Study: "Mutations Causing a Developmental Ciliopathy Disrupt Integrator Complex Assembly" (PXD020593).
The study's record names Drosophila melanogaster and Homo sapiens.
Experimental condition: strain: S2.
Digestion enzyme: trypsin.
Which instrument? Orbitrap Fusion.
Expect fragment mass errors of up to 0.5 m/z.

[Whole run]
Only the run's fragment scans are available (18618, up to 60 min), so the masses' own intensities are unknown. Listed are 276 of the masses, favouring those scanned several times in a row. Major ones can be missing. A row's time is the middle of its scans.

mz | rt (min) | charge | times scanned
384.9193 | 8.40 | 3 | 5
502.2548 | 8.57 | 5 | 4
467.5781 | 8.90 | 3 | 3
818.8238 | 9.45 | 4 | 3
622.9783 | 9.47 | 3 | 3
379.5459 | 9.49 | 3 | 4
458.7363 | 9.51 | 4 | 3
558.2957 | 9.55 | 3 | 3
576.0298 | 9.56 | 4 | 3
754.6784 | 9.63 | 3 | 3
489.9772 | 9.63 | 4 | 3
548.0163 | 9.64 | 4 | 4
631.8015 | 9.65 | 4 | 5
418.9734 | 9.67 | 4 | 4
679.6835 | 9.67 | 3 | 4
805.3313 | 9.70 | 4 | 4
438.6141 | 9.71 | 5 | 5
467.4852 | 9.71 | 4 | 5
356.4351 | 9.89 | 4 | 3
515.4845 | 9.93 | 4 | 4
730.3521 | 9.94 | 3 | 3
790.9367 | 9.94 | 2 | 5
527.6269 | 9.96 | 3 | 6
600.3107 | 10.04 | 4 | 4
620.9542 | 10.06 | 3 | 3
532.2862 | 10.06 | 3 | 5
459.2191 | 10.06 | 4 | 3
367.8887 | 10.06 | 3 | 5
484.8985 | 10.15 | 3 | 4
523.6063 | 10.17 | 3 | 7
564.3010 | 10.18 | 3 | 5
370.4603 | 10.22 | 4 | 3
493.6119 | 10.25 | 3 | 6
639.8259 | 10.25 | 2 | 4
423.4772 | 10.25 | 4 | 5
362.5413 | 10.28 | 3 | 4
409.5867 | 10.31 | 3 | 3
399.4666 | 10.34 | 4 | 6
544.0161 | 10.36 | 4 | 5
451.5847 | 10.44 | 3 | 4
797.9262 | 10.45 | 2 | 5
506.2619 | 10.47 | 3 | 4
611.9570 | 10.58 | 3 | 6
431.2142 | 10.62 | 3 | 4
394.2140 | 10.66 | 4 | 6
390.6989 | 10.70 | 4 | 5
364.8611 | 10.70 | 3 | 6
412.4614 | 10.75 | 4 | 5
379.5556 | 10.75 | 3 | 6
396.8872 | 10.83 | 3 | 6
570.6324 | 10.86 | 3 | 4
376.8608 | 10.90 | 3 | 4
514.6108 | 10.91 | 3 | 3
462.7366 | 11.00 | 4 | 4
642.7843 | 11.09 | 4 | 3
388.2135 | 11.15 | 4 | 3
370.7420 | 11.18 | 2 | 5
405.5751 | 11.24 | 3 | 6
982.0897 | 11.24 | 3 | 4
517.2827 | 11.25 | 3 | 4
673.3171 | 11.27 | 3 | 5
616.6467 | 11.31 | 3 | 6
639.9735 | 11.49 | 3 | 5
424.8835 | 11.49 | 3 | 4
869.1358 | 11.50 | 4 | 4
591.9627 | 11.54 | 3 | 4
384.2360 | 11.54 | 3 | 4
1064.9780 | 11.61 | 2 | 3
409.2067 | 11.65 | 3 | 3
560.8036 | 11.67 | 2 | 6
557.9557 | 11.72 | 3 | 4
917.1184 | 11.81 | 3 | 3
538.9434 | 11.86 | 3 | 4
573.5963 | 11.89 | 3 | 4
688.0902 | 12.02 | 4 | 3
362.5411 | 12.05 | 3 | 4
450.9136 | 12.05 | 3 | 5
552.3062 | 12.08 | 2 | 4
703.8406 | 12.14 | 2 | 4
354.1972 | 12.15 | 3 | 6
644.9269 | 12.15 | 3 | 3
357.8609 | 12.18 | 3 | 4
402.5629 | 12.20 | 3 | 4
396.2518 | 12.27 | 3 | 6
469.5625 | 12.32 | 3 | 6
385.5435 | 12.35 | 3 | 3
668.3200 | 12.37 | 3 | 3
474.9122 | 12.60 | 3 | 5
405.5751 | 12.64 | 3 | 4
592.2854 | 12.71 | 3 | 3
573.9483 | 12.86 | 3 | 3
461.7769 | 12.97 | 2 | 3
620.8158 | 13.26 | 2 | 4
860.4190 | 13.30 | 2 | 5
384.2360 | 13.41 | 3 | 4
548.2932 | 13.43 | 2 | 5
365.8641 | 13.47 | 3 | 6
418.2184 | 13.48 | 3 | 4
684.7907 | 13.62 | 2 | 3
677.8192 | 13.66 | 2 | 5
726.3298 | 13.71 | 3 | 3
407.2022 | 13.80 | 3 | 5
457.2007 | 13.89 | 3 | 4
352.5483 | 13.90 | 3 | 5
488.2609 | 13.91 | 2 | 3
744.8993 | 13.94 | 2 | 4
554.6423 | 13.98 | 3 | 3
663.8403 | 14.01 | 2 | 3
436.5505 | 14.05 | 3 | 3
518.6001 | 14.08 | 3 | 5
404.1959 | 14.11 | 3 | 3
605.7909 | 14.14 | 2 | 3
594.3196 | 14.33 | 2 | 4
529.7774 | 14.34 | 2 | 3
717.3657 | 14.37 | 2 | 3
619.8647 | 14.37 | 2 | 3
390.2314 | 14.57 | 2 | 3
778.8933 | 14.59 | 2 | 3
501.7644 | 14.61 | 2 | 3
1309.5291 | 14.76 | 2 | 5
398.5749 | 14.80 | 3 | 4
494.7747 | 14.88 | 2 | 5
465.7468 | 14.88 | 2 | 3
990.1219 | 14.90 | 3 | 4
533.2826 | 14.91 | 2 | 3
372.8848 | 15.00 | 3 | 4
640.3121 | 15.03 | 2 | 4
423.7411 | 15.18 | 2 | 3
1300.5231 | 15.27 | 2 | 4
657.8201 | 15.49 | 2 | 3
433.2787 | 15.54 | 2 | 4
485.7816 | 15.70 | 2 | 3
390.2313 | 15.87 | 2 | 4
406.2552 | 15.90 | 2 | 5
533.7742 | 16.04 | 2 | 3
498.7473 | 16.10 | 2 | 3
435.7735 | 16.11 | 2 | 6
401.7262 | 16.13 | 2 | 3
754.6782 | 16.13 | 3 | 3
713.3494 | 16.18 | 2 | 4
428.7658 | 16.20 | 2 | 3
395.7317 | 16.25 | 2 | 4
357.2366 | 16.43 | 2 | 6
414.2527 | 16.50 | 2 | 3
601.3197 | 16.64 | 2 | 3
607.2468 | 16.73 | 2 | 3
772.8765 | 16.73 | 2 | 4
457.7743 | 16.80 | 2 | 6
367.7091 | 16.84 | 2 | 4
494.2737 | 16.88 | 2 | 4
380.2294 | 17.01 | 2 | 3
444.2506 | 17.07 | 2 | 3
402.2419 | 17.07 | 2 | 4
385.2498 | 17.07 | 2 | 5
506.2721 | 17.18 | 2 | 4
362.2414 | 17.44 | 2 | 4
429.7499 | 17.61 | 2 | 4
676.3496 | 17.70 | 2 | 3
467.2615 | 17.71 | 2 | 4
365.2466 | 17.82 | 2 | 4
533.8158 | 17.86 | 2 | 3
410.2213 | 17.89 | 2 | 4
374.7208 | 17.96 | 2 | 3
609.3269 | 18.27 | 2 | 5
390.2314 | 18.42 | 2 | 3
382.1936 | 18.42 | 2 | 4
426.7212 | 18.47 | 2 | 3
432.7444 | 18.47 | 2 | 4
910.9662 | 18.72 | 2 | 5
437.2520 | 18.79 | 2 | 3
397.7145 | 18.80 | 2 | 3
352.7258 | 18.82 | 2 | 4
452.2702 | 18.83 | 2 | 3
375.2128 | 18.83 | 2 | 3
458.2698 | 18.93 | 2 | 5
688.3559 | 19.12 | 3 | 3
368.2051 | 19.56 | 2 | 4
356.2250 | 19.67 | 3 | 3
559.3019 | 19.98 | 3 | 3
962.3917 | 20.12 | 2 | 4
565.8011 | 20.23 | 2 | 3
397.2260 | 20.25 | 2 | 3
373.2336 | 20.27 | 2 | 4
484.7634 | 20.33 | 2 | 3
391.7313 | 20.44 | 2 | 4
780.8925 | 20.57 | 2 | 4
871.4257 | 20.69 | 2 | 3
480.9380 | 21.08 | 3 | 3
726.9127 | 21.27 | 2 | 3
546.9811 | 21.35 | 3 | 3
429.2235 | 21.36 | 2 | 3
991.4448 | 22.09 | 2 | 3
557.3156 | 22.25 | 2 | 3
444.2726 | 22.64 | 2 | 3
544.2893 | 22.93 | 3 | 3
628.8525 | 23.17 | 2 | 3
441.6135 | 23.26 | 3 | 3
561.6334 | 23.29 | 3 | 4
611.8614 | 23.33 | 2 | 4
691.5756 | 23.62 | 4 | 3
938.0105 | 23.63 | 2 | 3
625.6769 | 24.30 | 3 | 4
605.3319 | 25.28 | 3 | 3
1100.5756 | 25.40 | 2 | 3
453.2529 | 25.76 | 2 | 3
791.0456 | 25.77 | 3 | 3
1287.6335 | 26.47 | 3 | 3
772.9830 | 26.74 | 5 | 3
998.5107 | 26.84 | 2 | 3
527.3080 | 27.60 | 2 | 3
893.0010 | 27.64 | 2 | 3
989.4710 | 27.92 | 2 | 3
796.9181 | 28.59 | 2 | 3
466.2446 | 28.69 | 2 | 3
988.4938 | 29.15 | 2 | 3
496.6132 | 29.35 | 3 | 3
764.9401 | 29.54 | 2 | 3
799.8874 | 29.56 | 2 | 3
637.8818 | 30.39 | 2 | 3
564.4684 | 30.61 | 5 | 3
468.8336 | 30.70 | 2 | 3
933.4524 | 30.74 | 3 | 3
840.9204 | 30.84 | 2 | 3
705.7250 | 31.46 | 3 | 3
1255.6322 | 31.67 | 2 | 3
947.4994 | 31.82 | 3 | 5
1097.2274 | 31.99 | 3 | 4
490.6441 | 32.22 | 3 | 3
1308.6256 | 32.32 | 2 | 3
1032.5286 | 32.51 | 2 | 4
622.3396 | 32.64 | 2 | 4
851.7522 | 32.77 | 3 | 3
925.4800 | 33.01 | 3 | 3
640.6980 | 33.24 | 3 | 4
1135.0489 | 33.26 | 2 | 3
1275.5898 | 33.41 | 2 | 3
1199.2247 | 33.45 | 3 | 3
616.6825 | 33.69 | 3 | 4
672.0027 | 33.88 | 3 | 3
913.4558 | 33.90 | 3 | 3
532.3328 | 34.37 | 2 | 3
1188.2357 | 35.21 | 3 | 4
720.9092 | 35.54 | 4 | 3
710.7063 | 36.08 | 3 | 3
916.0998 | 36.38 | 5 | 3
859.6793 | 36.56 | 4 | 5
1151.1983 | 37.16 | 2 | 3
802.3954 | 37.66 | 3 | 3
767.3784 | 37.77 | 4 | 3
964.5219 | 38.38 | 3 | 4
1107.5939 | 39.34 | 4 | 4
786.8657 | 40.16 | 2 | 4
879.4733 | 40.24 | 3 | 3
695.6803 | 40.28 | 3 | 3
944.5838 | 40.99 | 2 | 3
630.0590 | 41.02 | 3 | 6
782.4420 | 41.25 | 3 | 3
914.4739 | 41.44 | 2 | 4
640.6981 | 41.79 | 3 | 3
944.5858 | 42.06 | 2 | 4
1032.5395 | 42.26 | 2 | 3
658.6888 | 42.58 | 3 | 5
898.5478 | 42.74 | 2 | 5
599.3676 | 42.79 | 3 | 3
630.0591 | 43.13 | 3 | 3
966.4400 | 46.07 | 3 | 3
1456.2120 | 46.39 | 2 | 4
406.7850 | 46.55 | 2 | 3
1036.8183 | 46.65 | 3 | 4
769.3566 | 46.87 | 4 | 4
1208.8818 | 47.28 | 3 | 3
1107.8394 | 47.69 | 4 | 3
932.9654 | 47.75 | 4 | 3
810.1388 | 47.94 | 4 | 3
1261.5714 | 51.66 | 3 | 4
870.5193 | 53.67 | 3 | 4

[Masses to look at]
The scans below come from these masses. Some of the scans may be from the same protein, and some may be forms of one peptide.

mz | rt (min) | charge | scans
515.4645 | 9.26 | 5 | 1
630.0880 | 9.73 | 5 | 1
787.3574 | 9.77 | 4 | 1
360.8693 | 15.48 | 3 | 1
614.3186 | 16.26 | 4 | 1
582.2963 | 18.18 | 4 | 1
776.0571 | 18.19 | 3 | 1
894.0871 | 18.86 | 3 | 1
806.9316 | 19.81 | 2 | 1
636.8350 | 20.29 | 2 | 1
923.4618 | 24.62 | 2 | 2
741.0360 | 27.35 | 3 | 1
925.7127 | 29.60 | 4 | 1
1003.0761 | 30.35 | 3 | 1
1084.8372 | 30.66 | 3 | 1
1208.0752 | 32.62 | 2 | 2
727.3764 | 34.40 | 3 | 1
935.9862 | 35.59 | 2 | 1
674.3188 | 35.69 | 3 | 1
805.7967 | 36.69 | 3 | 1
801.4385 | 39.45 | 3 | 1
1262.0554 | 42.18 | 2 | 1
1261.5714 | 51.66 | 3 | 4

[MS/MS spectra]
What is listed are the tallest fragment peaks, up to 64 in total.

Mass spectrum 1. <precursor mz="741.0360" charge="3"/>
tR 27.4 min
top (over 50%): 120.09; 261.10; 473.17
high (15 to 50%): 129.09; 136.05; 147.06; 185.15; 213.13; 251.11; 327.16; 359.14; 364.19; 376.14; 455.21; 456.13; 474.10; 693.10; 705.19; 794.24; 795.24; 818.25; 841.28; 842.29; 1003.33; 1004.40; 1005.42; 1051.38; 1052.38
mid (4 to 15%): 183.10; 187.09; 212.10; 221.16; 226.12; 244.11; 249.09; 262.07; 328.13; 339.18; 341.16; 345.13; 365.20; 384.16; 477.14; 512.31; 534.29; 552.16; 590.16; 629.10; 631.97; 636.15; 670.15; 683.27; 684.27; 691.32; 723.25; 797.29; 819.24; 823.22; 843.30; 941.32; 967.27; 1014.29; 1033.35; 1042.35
Potential peptides:
* LVDAFHGTPLQTFTGYPN(deam)NK, 55%
* LVDAFHGTPLQTFTGYPNN(deam)K, 40%
Assignments (first sequence): 120.09 imm F, 136.05 imm Y, 147.06 y1, 185.15 a2, 213.13 b2, 261.10 y2, 376.14 y3, 473.17 y4, 474.10 y4 isotope, 590.16 b11^2, 631.97 b12-H2O^2 or y17^3, 636.15 y5, 683.27 b6, 693.10 y6, 794.24 y7, 795.24 y7 isotope, 841.28 b8, 842.29 b8 isotope, 941.32 y8, 1042.35 y9, 1051.38 b10

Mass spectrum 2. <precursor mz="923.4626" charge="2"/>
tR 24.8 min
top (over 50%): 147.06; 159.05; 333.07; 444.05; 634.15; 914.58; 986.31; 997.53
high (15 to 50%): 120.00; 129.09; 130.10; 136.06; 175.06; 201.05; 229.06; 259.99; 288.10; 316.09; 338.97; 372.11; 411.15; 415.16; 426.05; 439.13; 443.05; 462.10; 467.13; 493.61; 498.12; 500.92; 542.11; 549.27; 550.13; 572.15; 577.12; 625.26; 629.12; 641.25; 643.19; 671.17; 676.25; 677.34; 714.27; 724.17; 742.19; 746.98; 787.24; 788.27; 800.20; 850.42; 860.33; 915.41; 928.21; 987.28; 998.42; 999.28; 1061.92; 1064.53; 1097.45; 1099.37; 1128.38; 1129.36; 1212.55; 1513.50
Potential peptides:
* RMGQVVEADILGDEWK, 99%
Assignments: 129.09 a1, 147.06 y1, 159.05 imm W, 259.99 a2, 288.10 b2, 316.09 y2-NH3, 333.07 y2, 462.10 y3, 493.61 b9^2, 572.15 b5, 577.12 y4, 634.15 y5, 671.17 b6, 800.20 b7, 850.42 b15^2, 860.33 y7, 914.58 parent-H2O^2, 986.31 b9, 987.28 b9 isotope, 1099.37 b10, 1212.55 b11, 1513.50 b14

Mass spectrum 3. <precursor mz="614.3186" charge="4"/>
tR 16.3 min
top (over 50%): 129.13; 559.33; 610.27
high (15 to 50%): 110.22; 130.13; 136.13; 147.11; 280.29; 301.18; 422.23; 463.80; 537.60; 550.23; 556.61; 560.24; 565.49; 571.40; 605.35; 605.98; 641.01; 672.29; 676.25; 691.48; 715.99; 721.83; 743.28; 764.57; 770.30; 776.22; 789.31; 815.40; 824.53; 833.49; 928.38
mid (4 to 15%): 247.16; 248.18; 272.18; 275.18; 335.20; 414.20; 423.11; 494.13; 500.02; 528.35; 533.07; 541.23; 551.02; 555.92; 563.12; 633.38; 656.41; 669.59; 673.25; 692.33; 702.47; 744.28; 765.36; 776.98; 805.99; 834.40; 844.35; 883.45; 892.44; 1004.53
Potential peptides:
* KYGVDLIHFTHANNTAIHSSTK, 99%
Assignments: 129.13 y1-H2O, 136.13 imm Y, 147.11 y1, 248.18 y2, 275.18 b2-NH3, 280.29 y5^2, 335.20 y3, 422.23 y4, 463.80 b8^2, 541.23 y5-H2O, 559.33 y5, 560.24 y5 isotope, 641.01 y12^2, 656.41 b11^2, 672.29 y6, 673.25 y6 isotope, 691.48 y13^2, 743.28 y7, 744.28 y7 isotope, 776.22 y21^3, 805.99 b14^2, 833.49 y15^2, 844.35 y8, 892.44 b16^2

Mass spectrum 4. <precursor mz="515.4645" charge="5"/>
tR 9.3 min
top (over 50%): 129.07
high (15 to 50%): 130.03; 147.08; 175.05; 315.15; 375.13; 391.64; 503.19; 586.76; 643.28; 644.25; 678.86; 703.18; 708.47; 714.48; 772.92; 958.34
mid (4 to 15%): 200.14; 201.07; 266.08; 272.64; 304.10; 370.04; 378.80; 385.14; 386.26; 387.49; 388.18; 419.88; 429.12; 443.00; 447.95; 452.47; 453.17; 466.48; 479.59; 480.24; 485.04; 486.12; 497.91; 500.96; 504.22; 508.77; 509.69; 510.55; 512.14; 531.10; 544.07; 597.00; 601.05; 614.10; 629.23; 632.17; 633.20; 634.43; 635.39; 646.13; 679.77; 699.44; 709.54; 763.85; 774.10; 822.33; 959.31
Potential peptides:
* KSADKENGVVEEEAKPSTETKPAK picked at isotope +1, 90%
Assignments: 129.07 y1-H2O, 147.08 y1, 200.14 y2-H2O, 201.07 y2-NH3, 272.64 y5^2, 315.15 y3, 385.14 b4-NH3, 544.07 y5 or y10^2, 699.44 b13-H2O^2 or y13-H2O^2, 708.47 y13^2 or b13^2, 772.92 y14^2, 822.33 y15^2, 958.34 y9, 959.31 y9 isotope

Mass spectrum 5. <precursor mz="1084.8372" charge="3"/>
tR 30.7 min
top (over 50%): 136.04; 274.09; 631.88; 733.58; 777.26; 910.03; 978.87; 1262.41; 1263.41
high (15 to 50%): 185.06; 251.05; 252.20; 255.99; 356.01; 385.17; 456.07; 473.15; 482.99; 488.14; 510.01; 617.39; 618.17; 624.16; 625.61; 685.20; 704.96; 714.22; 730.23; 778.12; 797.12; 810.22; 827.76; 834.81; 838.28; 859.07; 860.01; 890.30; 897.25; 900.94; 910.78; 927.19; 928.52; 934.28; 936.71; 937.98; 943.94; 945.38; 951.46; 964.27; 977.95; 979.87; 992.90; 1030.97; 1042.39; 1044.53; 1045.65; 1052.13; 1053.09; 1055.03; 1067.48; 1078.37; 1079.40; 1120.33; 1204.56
Potential peptides:
* YSYSPAPAGHFPEELATTAPSGMLSWDDVR, 90%
Assignments: 136.04 imm Y, 251.05 b2, 274.09 y2, 473.15 a4, 482.99 b4-H2O, 631.88 y11^2, 777.26 y6, 778.12 y6 isotope, 890.30 y7, 900.94 b17-H2O^2, 910.03 b17^2, 951.46 b18-H2O^2, 1044.53 b20^2, 1078.37 y9, 1262.41 y11, 1263.41 y11 isotope

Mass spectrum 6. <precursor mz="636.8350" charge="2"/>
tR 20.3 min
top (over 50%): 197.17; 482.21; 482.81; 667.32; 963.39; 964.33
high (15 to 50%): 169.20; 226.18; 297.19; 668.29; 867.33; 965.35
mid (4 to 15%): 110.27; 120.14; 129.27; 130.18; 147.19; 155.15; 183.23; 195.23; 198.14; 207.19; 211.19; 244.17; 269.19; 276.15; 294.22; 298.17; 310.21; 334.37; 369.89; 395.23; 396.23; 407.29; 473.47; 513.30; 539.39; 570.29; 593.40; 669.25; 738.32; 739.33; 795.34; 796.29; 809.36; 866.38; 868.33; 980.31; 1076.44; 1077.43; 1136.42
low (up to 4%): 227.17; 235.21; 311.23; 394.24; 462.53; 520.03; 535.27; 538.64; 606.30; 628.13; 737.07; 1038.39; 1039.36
Potential peptides:
* SFDKGPFVTFK, 90%
Assignments: 120.14 imm F, 147.19 y1, 207.19 a2, 235.21 b2, 276.15 y2-H2O, 294.22 y2, 395.23 y3, 535.27 b5, 593.40 y10^2, 738.32 y6, 739.33 y6 isotope, 795.34 y7, 1038.39 y9

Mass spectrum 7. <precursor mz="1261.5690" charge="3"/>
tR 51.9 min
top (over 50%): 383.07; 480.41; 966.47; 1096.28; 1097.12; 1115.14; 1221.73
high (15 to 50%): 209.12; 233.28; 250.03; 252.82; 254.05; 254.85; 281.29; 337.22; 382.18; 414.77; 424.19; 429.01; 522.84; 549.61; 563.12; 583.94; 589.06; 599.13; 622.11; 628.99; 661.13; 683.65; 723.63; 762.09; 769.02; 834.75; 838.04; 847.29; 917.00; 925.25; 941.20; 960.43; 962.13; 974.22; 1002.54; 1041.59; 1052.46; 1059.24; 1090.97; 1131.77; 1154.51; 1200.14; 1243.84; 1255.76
Potential peptides: unassigned

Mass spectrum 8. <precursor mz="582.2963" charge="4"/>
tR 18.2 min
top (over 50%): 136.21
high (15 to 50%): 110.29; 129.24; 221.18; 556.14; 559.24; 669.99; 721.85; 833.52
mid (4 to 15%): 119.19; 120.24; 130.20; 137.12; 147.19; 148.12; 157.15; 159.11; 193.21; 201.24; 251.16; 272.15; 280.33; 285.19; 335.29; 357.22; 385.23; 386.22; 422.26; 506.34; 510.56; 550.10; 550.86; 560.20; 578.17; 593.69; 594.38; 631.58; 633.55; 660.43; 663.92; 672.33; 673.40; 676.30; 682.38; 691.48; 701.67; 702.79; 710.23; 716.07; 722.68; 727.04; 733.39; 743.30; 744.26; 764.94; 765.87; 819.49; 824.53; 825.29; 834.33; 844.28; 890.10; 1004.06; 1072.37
Compared with scan 3, the neutral mass is about 128.09 Da lighter. Shared peaks include scan 3's y1, y3, y4, y5, y6, y7, y13^2 and y15^2.
Potential peptides:
* YGVDLIHFTHANNTAIHSSTK, 99%
Assignments: 110.29 imm H, 120.24 imm F, 129.24 y1-H2O, 136.21 imm Y, 147.19 y1, 193.21 a2, 221.18 b2, 335.29 y3, 422.26 y4, 556.14 y15^3, 559.24 y5, 560.20 y5 isotope, 669.99 y18^3, 672.33 y6, 691.48 y13^2, 702.79 y19^3, 743.30 y7, 744.26 y7 isotope, 764.94 y14^2, 833.52 y15^2, 890.10 y16^2, 1004.06 y18^2

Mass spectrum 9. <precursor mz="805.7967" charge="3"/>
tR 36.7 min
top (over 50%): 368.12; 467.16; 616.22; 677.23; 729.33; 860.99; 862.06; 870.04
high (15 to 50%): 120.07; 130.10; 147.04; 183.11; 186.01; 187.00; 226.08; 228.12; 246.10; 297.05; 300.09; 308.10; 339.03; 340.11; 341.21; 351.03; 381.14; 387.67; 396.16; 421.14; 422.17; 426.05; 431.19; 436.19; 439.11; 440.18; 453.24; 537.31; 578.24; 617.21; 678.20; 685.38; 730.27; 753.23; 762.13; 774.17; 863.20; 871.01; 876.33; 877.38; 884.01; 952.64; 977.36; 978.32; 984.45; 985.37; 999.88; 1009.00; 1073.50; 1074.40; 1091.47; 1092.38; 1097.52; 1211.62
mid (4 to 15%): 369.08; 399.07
Potential peptides:
* VAGPAAPLPPIIGGLNTFLGQGQVK, 99%
Assignments: 120.07 imm F, 147.04 y1, 228.12 b3 or y2-H2O, 246.10 y2, 297.05 a4, 368.12 a5, 387.67 b9^2, 396.16 b5, 431.19 y4, 467.16 b6, 578.24 b13^2, 616.22 y6, 617.21 y6 isotope, 677.23 b8, 678.20 b8 isotope, 729.33 y7, 730.27 y7 isotope, 870.04 y17^2, 876.33 y8, 877.38 y8 isotope, 977.36 y9, 978.32 y9 isotope, 984.45 b11, 985.37 b11 isotope, 1073.50 y10-H2O, 1091.47 y10, 1092.38 y10 isotope, 1097.52 b12, 1211.62 b14

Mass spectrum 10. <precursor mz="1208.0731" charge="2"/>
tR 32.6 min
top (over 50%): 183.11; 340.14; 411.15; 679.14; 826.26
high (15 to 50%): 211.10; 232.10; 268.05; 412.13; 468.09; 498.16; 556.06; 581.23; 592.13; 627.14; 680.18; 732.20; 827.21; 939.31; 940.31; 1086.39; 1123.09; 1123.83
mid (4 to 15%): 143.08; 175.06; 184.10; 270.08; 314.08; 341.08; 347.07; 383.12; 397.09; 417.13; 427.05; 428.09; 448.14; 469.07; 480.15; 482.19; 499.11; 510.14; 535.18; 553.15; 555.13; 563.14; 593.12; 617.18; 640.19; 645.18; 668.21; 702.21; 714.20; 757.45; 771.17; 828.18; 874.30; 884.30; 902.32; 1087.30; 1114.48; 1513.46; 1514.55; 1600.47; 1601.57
Potential peptides:
* GIPIEASFSPDSQFIFSGSTDGR, 99%
Assignments: 143.08 a2, 175.06 y1, 232.10 y2, 268.05 b3, 347.07 y3, 448.14 y4, 482.19 a5, 510.14 b5, 535.18 y5, 553.15 a6, 563.14 b6-H2O, 581.23 b6, 592.13 y6, 593.12 y6 isotope, 640.19 a7, 668.21 b7, 679.14 y7, 680.18 y7 isotope, 757.45 y14^2, 826.26 y8, 827.21 y8 isotope, 874.30 y16^2 or a9, 884.30 b9-H2O, 902.32 b9, 939.31 y9, 1086.39 y10, 1087.30 y10 isotope, 1114.48 b11, 1123.09 y21^2, 1513.46 y14, 1600.47 y15

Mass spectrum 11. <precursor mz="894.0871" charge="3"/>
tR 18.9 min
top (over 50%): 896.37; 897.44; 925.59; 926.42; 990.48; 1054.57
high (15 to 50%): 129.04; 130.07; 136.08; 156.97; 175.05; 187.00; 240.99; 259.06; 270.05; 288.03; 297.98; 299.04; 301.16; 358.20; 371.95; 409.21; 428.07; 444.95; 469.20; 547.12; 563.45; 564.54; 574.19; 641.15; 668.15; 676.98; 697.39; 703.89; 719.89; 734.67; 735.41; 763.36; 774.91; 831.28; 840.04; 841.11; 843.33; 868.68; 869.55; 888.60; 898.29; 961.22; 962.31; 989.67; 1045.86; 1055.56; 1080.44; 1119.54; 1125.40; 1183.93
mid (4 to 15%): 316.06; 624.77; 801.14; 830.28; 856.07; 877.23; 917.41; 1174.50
Potential peptides:
* EWEEEGAGGGPGGPSGTPGRPGGFVGGPK, 99%
Assignments: 129.04 y1-H2O, 130.07 y1-NH3, 288.03 a2, 301.16 y3, 316.06 b2, 358.20 y4, 563.45 y12^2, 574.19 b4, 641.15 y23^3, 734.67 y16^2, 763.36 y17^2, 831.28 b7, 840.04 y19^2, 868.68 y20^2, 897.44 y21^2, 925.59 y22^2, 961.22 y23^2, 989.67 y24^2, 1125.40 y12

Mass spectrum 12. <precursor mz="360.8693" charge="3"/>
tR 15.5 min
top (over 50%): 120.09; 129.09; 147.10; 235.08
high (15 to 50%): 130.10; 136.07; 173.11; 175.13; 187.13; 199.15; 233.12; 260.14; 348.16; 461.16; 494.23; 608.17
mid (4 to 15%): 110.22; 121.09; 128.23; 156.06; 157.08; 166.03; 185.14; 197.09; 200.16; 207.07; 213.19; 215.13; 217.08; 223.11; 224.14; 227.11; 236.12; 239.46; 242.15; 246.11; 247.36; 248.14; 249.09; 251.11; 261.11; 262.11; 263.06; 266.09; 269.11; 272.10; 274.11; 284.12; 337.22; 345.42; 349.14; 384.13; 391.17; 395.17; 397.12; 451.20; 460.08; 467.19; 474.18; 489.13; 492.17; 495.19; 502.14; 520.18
Potential peptides: not identified

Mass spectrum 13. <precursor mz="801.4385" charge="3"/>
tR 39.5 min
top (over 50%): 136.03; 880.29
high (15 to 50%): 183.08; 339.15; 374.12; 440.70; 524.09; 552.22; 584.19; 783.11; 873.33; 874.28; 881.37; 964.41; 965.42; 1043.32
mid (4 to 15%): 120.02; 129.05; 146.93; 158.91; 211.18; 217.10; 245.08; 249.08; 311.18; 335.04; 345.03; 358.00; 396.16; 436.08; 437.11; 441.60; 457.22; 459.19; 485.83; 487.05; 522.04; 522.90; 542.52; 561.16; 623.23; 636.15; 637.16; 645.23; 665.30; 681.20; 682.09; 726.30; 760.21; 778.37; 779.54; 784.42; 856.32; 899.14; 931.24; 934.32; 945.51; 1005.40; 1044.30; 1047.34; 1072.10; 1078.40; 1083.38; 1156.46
Potential peptides:
* TAFLQAQIPLYLYPFLSTTSK, 99%
Assignments: 120.02 imm F, 136.03 imm Y, 146.93 y1, 335.04 y3, 436.08 y4, 440.70 y8^2, 485.83 b9^2, 522.04 y9^2, 561.16 b5, 636.15 y6, 760.21 b7, 783.11 y7, 856.32 b8-NH3, 873.33 b8, 880.29 y8, 881.37 y8 isotope, 1043.32 y9, 1044.30 y9 isotope, 1083.38 b10, 1156.46 y10

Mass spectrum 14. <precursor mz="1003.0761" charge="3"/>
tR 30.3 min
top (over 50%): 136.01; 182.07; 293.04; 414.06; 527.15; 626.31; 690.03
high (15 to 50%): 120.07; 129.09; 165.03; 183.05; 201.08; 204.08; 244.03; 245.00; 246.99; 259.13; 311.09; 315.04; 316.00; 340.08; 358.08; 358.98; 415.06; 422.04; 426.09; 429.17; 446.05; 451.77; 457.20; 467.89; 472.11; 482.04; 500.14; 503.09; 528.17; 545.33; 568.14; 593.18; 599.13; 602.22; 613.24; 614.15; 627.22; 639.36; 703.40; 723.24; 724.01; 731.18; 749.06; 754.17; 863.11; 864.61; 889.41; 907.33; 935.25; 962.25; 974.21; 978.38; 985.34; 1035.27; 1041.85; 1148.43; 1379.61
Potential peptides:
* EDLAALEKDYEEVGMDSGDGEGEGAEEY, 90%
Assignments: 136.01 imm Y, 182.07 y1, 311.09 y2, 340.08 b3-H2O, 358.08 b3, 422.04 y3-H2O, 429.17 b4, 472.11 a5, 500.14 b5, 568.14 y5, 613.24 b6, 639.36 b11^2, 754.17 y7, 985.34 b9, 1148.43 b10

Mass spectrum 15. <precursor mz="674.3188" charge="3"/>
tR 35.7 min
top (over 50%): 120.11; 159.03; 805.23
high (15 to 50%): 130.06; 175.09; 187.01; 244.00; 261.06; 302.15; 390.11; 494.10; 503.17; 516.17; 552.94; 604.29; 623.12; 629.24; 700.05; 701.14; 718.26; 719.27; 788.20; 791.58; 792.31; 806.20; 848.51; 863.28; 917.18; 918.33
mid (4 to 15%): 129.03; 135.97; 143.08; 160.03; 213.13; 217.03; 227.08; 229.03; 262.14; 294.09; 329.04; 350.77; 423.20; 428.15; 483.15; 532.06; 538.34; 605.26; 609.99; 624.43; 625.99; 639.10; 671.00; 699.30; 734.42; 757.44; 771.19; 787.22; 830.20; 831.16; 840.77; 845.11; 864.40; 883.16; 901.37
Potential peptides:
* GEGLDQAMDWLSNTLQSR, 99%
Assignments: 159.03 imm W, 175.09 y1, 187.01 b2, 244.00 b3, 390.11 y3, 503.17 y4, 552.94 y9^2, 604.29 y5, 605.26 y5 isotope, 718.26 y6, 805.23 y7, 806.20 y7 isotope, 901.37 y8-NH3, 917.18 b9, 918.33 y8

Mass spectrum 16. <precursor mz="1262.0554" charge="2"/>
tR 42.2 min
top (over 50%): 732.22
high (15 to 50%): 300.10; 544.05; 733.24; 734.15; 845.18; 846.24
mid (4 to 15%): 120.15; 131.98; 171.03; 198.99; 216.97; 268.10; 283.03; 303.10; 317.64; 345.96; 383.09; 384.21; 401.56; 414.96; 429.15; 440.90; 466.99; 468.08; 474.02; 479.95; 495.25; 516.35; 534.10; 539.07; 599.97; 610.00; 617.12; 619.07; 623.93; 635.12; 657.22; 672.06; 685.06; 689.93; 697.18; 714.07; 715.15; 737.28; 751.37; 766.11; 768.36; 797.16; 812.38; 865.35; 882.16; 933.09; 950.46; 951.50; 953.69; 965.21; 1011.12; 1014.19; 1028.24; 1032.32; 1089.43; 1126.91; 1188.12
Potential peptides:
* YMMLASAC(cam)TNMAFWLPTSEEGL, 90%
Assignments: 120.15 imm F, 131.98 y1, 171.03 y2-H2O, 300.10 y3-H2O, 429.15 y4-H2O, 534.10 y5, 539.07 b4, 617.12 y6-H2O, 635.12 y6, 697.18 b6, 732.22 y7, 733.24 y7 isotope, 768.36 b7, 845.18 y8

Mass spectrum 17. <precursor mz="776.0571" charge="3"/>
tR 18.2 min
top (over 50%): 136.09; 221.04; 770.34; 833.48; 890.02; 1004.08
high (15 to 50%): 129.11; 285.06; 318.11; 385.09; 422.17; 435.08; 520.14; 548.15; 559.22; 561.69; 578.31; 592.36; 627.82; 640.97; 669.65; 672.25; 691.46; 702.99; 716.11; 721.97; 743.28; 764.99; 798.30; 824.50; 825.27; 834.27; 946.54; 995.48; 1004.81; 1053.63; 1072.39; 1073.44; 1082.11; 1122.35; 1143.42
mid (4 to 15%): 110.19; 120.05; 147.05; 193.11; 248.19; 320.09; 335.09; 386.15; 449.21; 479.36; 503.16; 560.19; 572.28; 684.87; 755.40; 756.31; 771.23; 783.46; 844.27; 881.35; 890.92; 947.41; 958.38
The same neutral mass as scan 8, in a different charge state and at about the same time. Recurring here: scan 8's y5, y6, y7, y13^2, y14^2, y15^2, y16^2 and y18^2.
Potential peptides:
* YGVDLIHFTHANNTAIHSSTK, 99%
Assignments: 120.05 imm F, 136.09 imm Y, 147.05 y1, 193.11 a2, 221.04 b2, 248.19 y2, 318.11 y3-NH3, 320.09 b3, 335.09 y3, 422.17 y4, 435.08 b4, 548.15 b5, 559.22 y5, 560.19 y5 isotope, 572.28 y11^2, 592.36 b10^2, 627.82 b11^2, 640.97 y12^2, 672.25 y6, 684.87 b12^2, 691.46 y13^2, 721.97 y20^3, 743.28 y7, 764.99 y14^2, 783.46 b14-H2O^2, 798.30 b7, 824.50 y15-H2O^2, 833.48 y15^2, 844.27 y8, 890.02 y16^2, 946.54 y17^2, 958.38 y9, 1004.08 y18^2, 1053.63 y19^2, 1072.39 y10, 1082.11 y20^2, 1143.42 y11

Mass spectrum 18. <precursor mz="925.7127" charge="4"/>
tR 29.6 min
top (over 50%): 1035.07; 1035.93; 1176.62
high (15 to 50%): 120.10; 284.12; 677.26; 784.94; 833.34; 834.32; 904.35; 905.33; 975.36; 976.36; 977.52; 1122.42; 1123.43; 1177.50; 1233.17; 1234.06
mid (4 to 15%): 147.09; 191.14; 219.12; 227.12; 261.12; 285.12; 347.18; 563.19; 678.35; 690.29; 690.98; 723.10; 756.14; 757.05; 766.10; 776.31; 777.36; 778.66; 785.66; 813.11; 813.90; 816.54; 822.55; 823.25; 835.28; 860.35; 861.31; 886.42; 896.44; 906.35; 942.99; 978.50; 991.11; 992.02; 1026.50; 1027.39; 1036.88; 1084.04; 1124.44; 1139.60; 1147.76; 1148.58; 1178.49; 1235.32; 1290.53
Potential peptides:
* SPNC(cam)QGLMHLSGRPIAAYDPEGLIFAAGVNSESIK, 99%
Assignments: 120.10 imm F, 147.09 y1, 347.18 y3, 563.19 y5, 677.26 y6, 678.35 y6 isotope, 690.29 b19^3, 776.31 y7, 777.36 y7 isotope, 784.94 b22^3, 822.55 b23^3, 833.34 y8, 834.32 y8 isotope, 896.44 b17^2, 904.35 y9, 905.33 y9 isotope, 975.36 y10, 976.36 y10 isotope, 977.52 b18^2, 991.11 y19^2, 1035.07 b19^2, 1122.42 y11, 1123.43 y11 isotope, 1176.62 b22^2, 1233.17 b23^2

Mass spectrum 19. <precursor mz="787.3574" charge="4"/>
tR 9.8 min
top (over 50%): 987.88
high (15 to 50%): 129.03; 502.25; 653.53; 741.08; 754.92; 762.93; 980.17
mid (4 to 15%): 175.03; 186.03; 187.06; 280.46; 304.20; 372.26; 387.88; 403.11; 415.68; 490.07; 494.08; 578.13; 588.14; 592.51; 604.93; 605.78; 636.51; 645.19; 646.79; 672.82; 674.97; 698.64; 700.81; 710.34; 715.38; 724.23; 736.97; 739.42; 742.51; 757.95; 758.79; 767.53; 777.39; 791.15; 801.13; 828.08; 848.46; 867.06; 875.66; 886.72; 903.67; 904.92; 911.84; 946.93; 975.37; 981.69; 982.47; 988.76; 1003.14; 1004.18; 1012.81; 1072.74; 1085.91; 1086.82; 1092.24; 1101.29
Potential peptides:
* GKPPAHAGGGPPSQQQHHSASEPDWDADER, 90%
Assignments: 175.03 y1, 186.03 b2, 304.20 y2, 415.68 b10^2, 490.07 y4, 502.25 y8^2, 588.14 b6 or y5-NH3, 739.42 b16-H2O^2, 757.95 y13^2, 791.15 y6, 987.88 y28^3, 1003.14 y8, 1004.18 y8 isotope, 1072.74 b22^2

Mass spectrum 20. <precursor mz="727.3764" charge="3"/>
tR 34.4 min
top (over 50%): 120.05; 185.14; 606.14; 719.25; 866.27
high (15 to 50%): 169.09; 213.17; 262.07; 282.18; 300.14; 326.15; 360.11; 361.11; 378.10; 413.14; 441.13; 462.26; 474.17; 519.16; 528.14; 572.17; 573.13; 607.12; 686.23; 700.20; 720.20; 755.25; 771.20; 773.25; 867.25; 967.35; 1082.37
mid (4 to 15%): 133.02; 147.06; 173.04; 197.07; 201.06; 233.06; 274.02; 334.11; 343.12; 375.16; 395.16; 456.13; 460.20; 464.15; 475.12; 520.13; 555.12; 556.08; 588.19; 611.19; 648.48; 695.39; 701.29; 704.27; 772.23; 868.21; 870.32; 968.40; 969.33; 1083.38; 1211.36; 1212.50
Potential peptides:
* VISLC(cam)ISPVEDTFLSGSLDK, 99%
Assignments: 120.05 imm F, 147.06 y1, 185.14 a2, 262.07 y2, 300.14 b3, 360.11 y7^2, 375.16 y3, 395.16 b4-H2O, 413.14 b4, 462.26 y4, 519.16 y5, 520.13 y5 isotope, 555.12 b5-H2O, 588.19 y6-H2O, 606.14 y6, 607.12 y6 isotope, 686.23 b6, 695.39 y13-H2O^2, 704.27 y13^2, 719.25 y7, 720.20 y7 isotope, 755.25 b7-H2O, 773.25 b7, 866.27 y8, 867.25 y8 isotope, 870.32 b8, 967.35 y9, 968.40 y9 isotope, 969.33 b9, 1082.37 y10, 1083.38 y10 isotope, 1211.36 y11, 1212.50 y11 isotope

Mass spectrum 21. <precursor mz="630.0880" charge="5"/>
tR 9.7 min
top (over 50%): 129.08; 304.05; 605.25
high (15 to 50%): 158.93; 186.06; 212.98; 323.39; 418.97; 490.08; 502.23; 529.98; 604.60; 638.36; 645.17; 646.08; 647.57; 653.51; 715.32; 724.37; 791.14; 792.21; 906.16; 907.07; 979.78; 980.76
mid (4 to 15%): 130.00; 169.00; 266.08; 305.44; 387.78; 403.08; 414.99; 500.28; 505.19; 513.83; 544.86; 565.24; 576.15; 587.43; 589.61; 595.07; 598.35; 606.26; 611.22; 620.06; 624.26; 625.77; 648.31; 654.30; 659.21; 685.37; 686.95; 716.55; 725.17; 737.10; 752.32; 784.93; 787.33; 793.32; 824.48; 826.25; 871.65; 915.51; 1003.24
The same neutral mass as scan 19, at another charge and at about the same time. Shared peaks include scan 19's b2, y2, y4, y6, y8 and y8^2.
Potential peptides:
* GKPPAHAGGGPPSQQQHHSASEPDWDADER, 99%
Assignments: 158.93 imm W, 169.00 b2-NH3, 186.06 b2, 304.05 y2, 418.97 y3, 490.08 y4, 502.23 y8^2, 605.25 y5, 606.26 y5 isotope, 659.21 b7, 791.14 y6, 792.21 y6 isotope, 906.16 y7, 1003.24 y8

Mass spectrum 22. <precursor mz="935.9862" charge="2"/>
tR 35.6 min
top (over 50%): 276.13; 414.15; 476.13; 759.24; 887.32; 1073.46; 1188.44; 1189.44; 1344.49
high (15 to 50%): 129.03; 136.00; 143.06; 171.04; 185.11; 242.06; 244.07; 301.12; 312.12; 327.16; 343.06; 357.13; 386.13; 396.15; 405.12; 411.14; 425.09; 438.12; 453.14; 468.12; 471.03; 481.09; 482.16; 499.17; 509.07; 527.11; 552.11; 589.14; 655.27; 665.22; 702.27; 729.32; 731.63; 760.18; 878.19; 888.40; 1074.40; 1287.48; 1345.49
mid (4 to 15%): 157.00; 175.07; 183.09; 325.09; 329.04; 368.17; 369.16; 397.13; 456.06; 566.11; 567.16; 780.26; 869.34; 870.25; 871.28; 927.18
Potential peptides:
* GIGDALGVDWQGLIAETR, 99%
Assignments: 143.06 a2, 157.00 y1-H2O, 171.04 b2, 175.07 y1, 276.13 y2, 325.09 b4-H2O, 343.06 b4, 386.13 a5, 396.15 b5-H2O, 405.12 y3, 414.15 b5, 476.13 y4, 499.17 a6, 509.07 b6-H2O, 527.11 b6, 566.11 b7-H2O, 589.14 y5, 655.27 a8, 665.22 b8-H2O, 702.27 y6, 729.32 y13^2, 759.24 y7, 760.18 y7 isotope, 780.26 b9-H2O, 869.34 y8-H2O, 887.32 y8, 888.40 y8 isotope, 927.18 parent-H2O^2, 1073.46 y9, 1074.40 y9 isotope, 1188.44 y10, 1189.44 y10 isotope, 1287.48 y11, 1344.49 y12, 1345.49 y12 isotope

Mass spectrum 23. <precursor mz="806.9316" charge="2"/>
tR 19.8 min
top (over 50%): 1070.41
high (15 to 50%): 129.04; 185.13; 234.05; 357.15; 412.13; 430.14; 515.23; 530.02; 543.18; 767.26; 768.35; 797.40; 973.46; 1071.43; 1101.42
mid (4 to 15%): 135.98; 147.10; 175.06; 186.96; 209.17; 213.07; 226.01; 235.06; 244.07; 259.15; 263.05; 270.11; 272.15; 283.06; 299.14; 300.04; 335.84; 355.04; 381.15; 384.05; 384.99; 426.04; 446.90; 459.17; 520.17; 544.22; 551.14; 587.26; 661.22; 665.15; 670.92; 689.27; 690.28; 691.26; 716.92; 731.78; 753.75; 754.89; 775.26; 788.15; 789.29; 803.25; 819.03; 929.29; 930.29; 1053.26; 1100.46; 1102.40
Potential peptides:
* GEKDIPGLTDTTIPR, 99%
Assignments: 175.06 y1, 186.96 b2, 272.15 y2, 384.99 y3, 412.13 b4-H2O, 430.14 b4, 515.23 a5, 543.18 b5, 544.22 b5 isotope, 587.26 y5, 803.25 y7, 973.46 y9, 1070.41 y10, 1071.43 y10 isotope

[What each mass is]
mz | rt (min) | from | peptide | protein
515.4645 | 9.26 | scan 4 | KSADKENGVVEEEAKPSTETKPAK picked at isotope +1 | Rrp1
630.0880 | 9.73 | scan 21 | GKPPAHAGGGPPSQQQHHSASEPDWDADER | Flacc
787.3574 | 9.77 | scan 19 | GKPPAHAGGGPPSQQQHHSASEPDWDADER | Flacc
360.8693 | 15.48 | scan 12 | not assigned | -
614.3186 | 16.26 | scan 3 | KYGVDLIHFTHANNTAIHSSTK | Wdr82
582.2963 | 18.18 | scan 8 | YGVDLIHFTHANNTAIHSSTK | Wdr82
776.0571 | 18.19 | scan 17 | YGVDLIHFTHANNTAIHSSTK | Wdr82
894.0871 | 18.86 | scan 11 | EWEEEGAGGGPGGPSGTPGRPGGFVGGPK | Flacc
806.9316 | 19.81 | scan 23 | GEKDIPGLTDTTIPR | RpS6
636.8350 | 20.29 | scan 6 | SFDKGPFVTFK | Wdr82
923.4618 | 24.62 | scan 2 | RMGQVVEADILGDEWK | RpS6
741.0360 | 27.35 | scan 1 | LVDAFHGTPLQTFTGYPN(deam)NK (site uncertain) | Wdr82
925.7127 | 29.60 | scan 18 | SPNC(cam)QGLMHLSGRPIAAYDPEGLIFAAGVNSESIK | Wdr82
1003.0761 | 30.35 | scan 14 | EDLAALEKDYEEVGMDSGDGEGEGAEEY | alphaTub84D (or a close relative)
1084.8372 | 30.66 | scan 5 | YSYSPAPAGHFPEELATTAPSGMLSWDDVR | SD04973p (Q960E4)
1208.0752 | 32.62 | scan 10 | GIPIEASFSPDSQFIFSGSTDGR | Wdr82
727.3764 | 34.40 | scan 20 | VISLC(cam)ISPVEDTFLSGSLDK | Wdr82
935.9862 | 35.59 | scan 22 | GIGDALGVDWQGLIAETR | Flacc
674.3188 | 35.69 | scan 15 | GEGLDQAMDWLSNTLQSR | Arl1
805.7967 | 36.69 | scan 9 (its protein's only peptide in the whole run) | VAGPAAPLPPIIGGLNTFLGQGQVK | FI22004p1 (Q9W0D6) (rests on one peptide)
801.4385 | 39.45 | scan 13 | TAFLQAQIPLYLYPFLSTTSK | Rcd-1
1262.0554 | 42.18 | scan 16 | YMMLASAC(cam)TNMAFWLPTSEEGL | Wdr82
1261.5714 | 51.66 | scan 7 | not assigned | -

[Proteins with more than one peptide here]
- Scans 1, 3, 6, 8, 10, 16, 17, 18 and 20: 8 peptides of WD repeat-containing protein 82 (Wdr82, Q9VLN1). These scans cover residues 65-86, 112-131, 140-174, 180-190, 222-264 and 296-317 of its 317 residues.
- Scans 2 and 23: 2 peptides of Small ribosomal subunit protein eS6 (RpS6, P29327). These scans cover residues 31-46 and 117-131 of its 248 residues.
- Scans 11, 19, 21 and 22: 3 peptides of Fl(2)d-associated complex component (Flacc, Q9VWN4). These scans cover residues 531-559, 561-590 and 958-975 of its 1150 residues.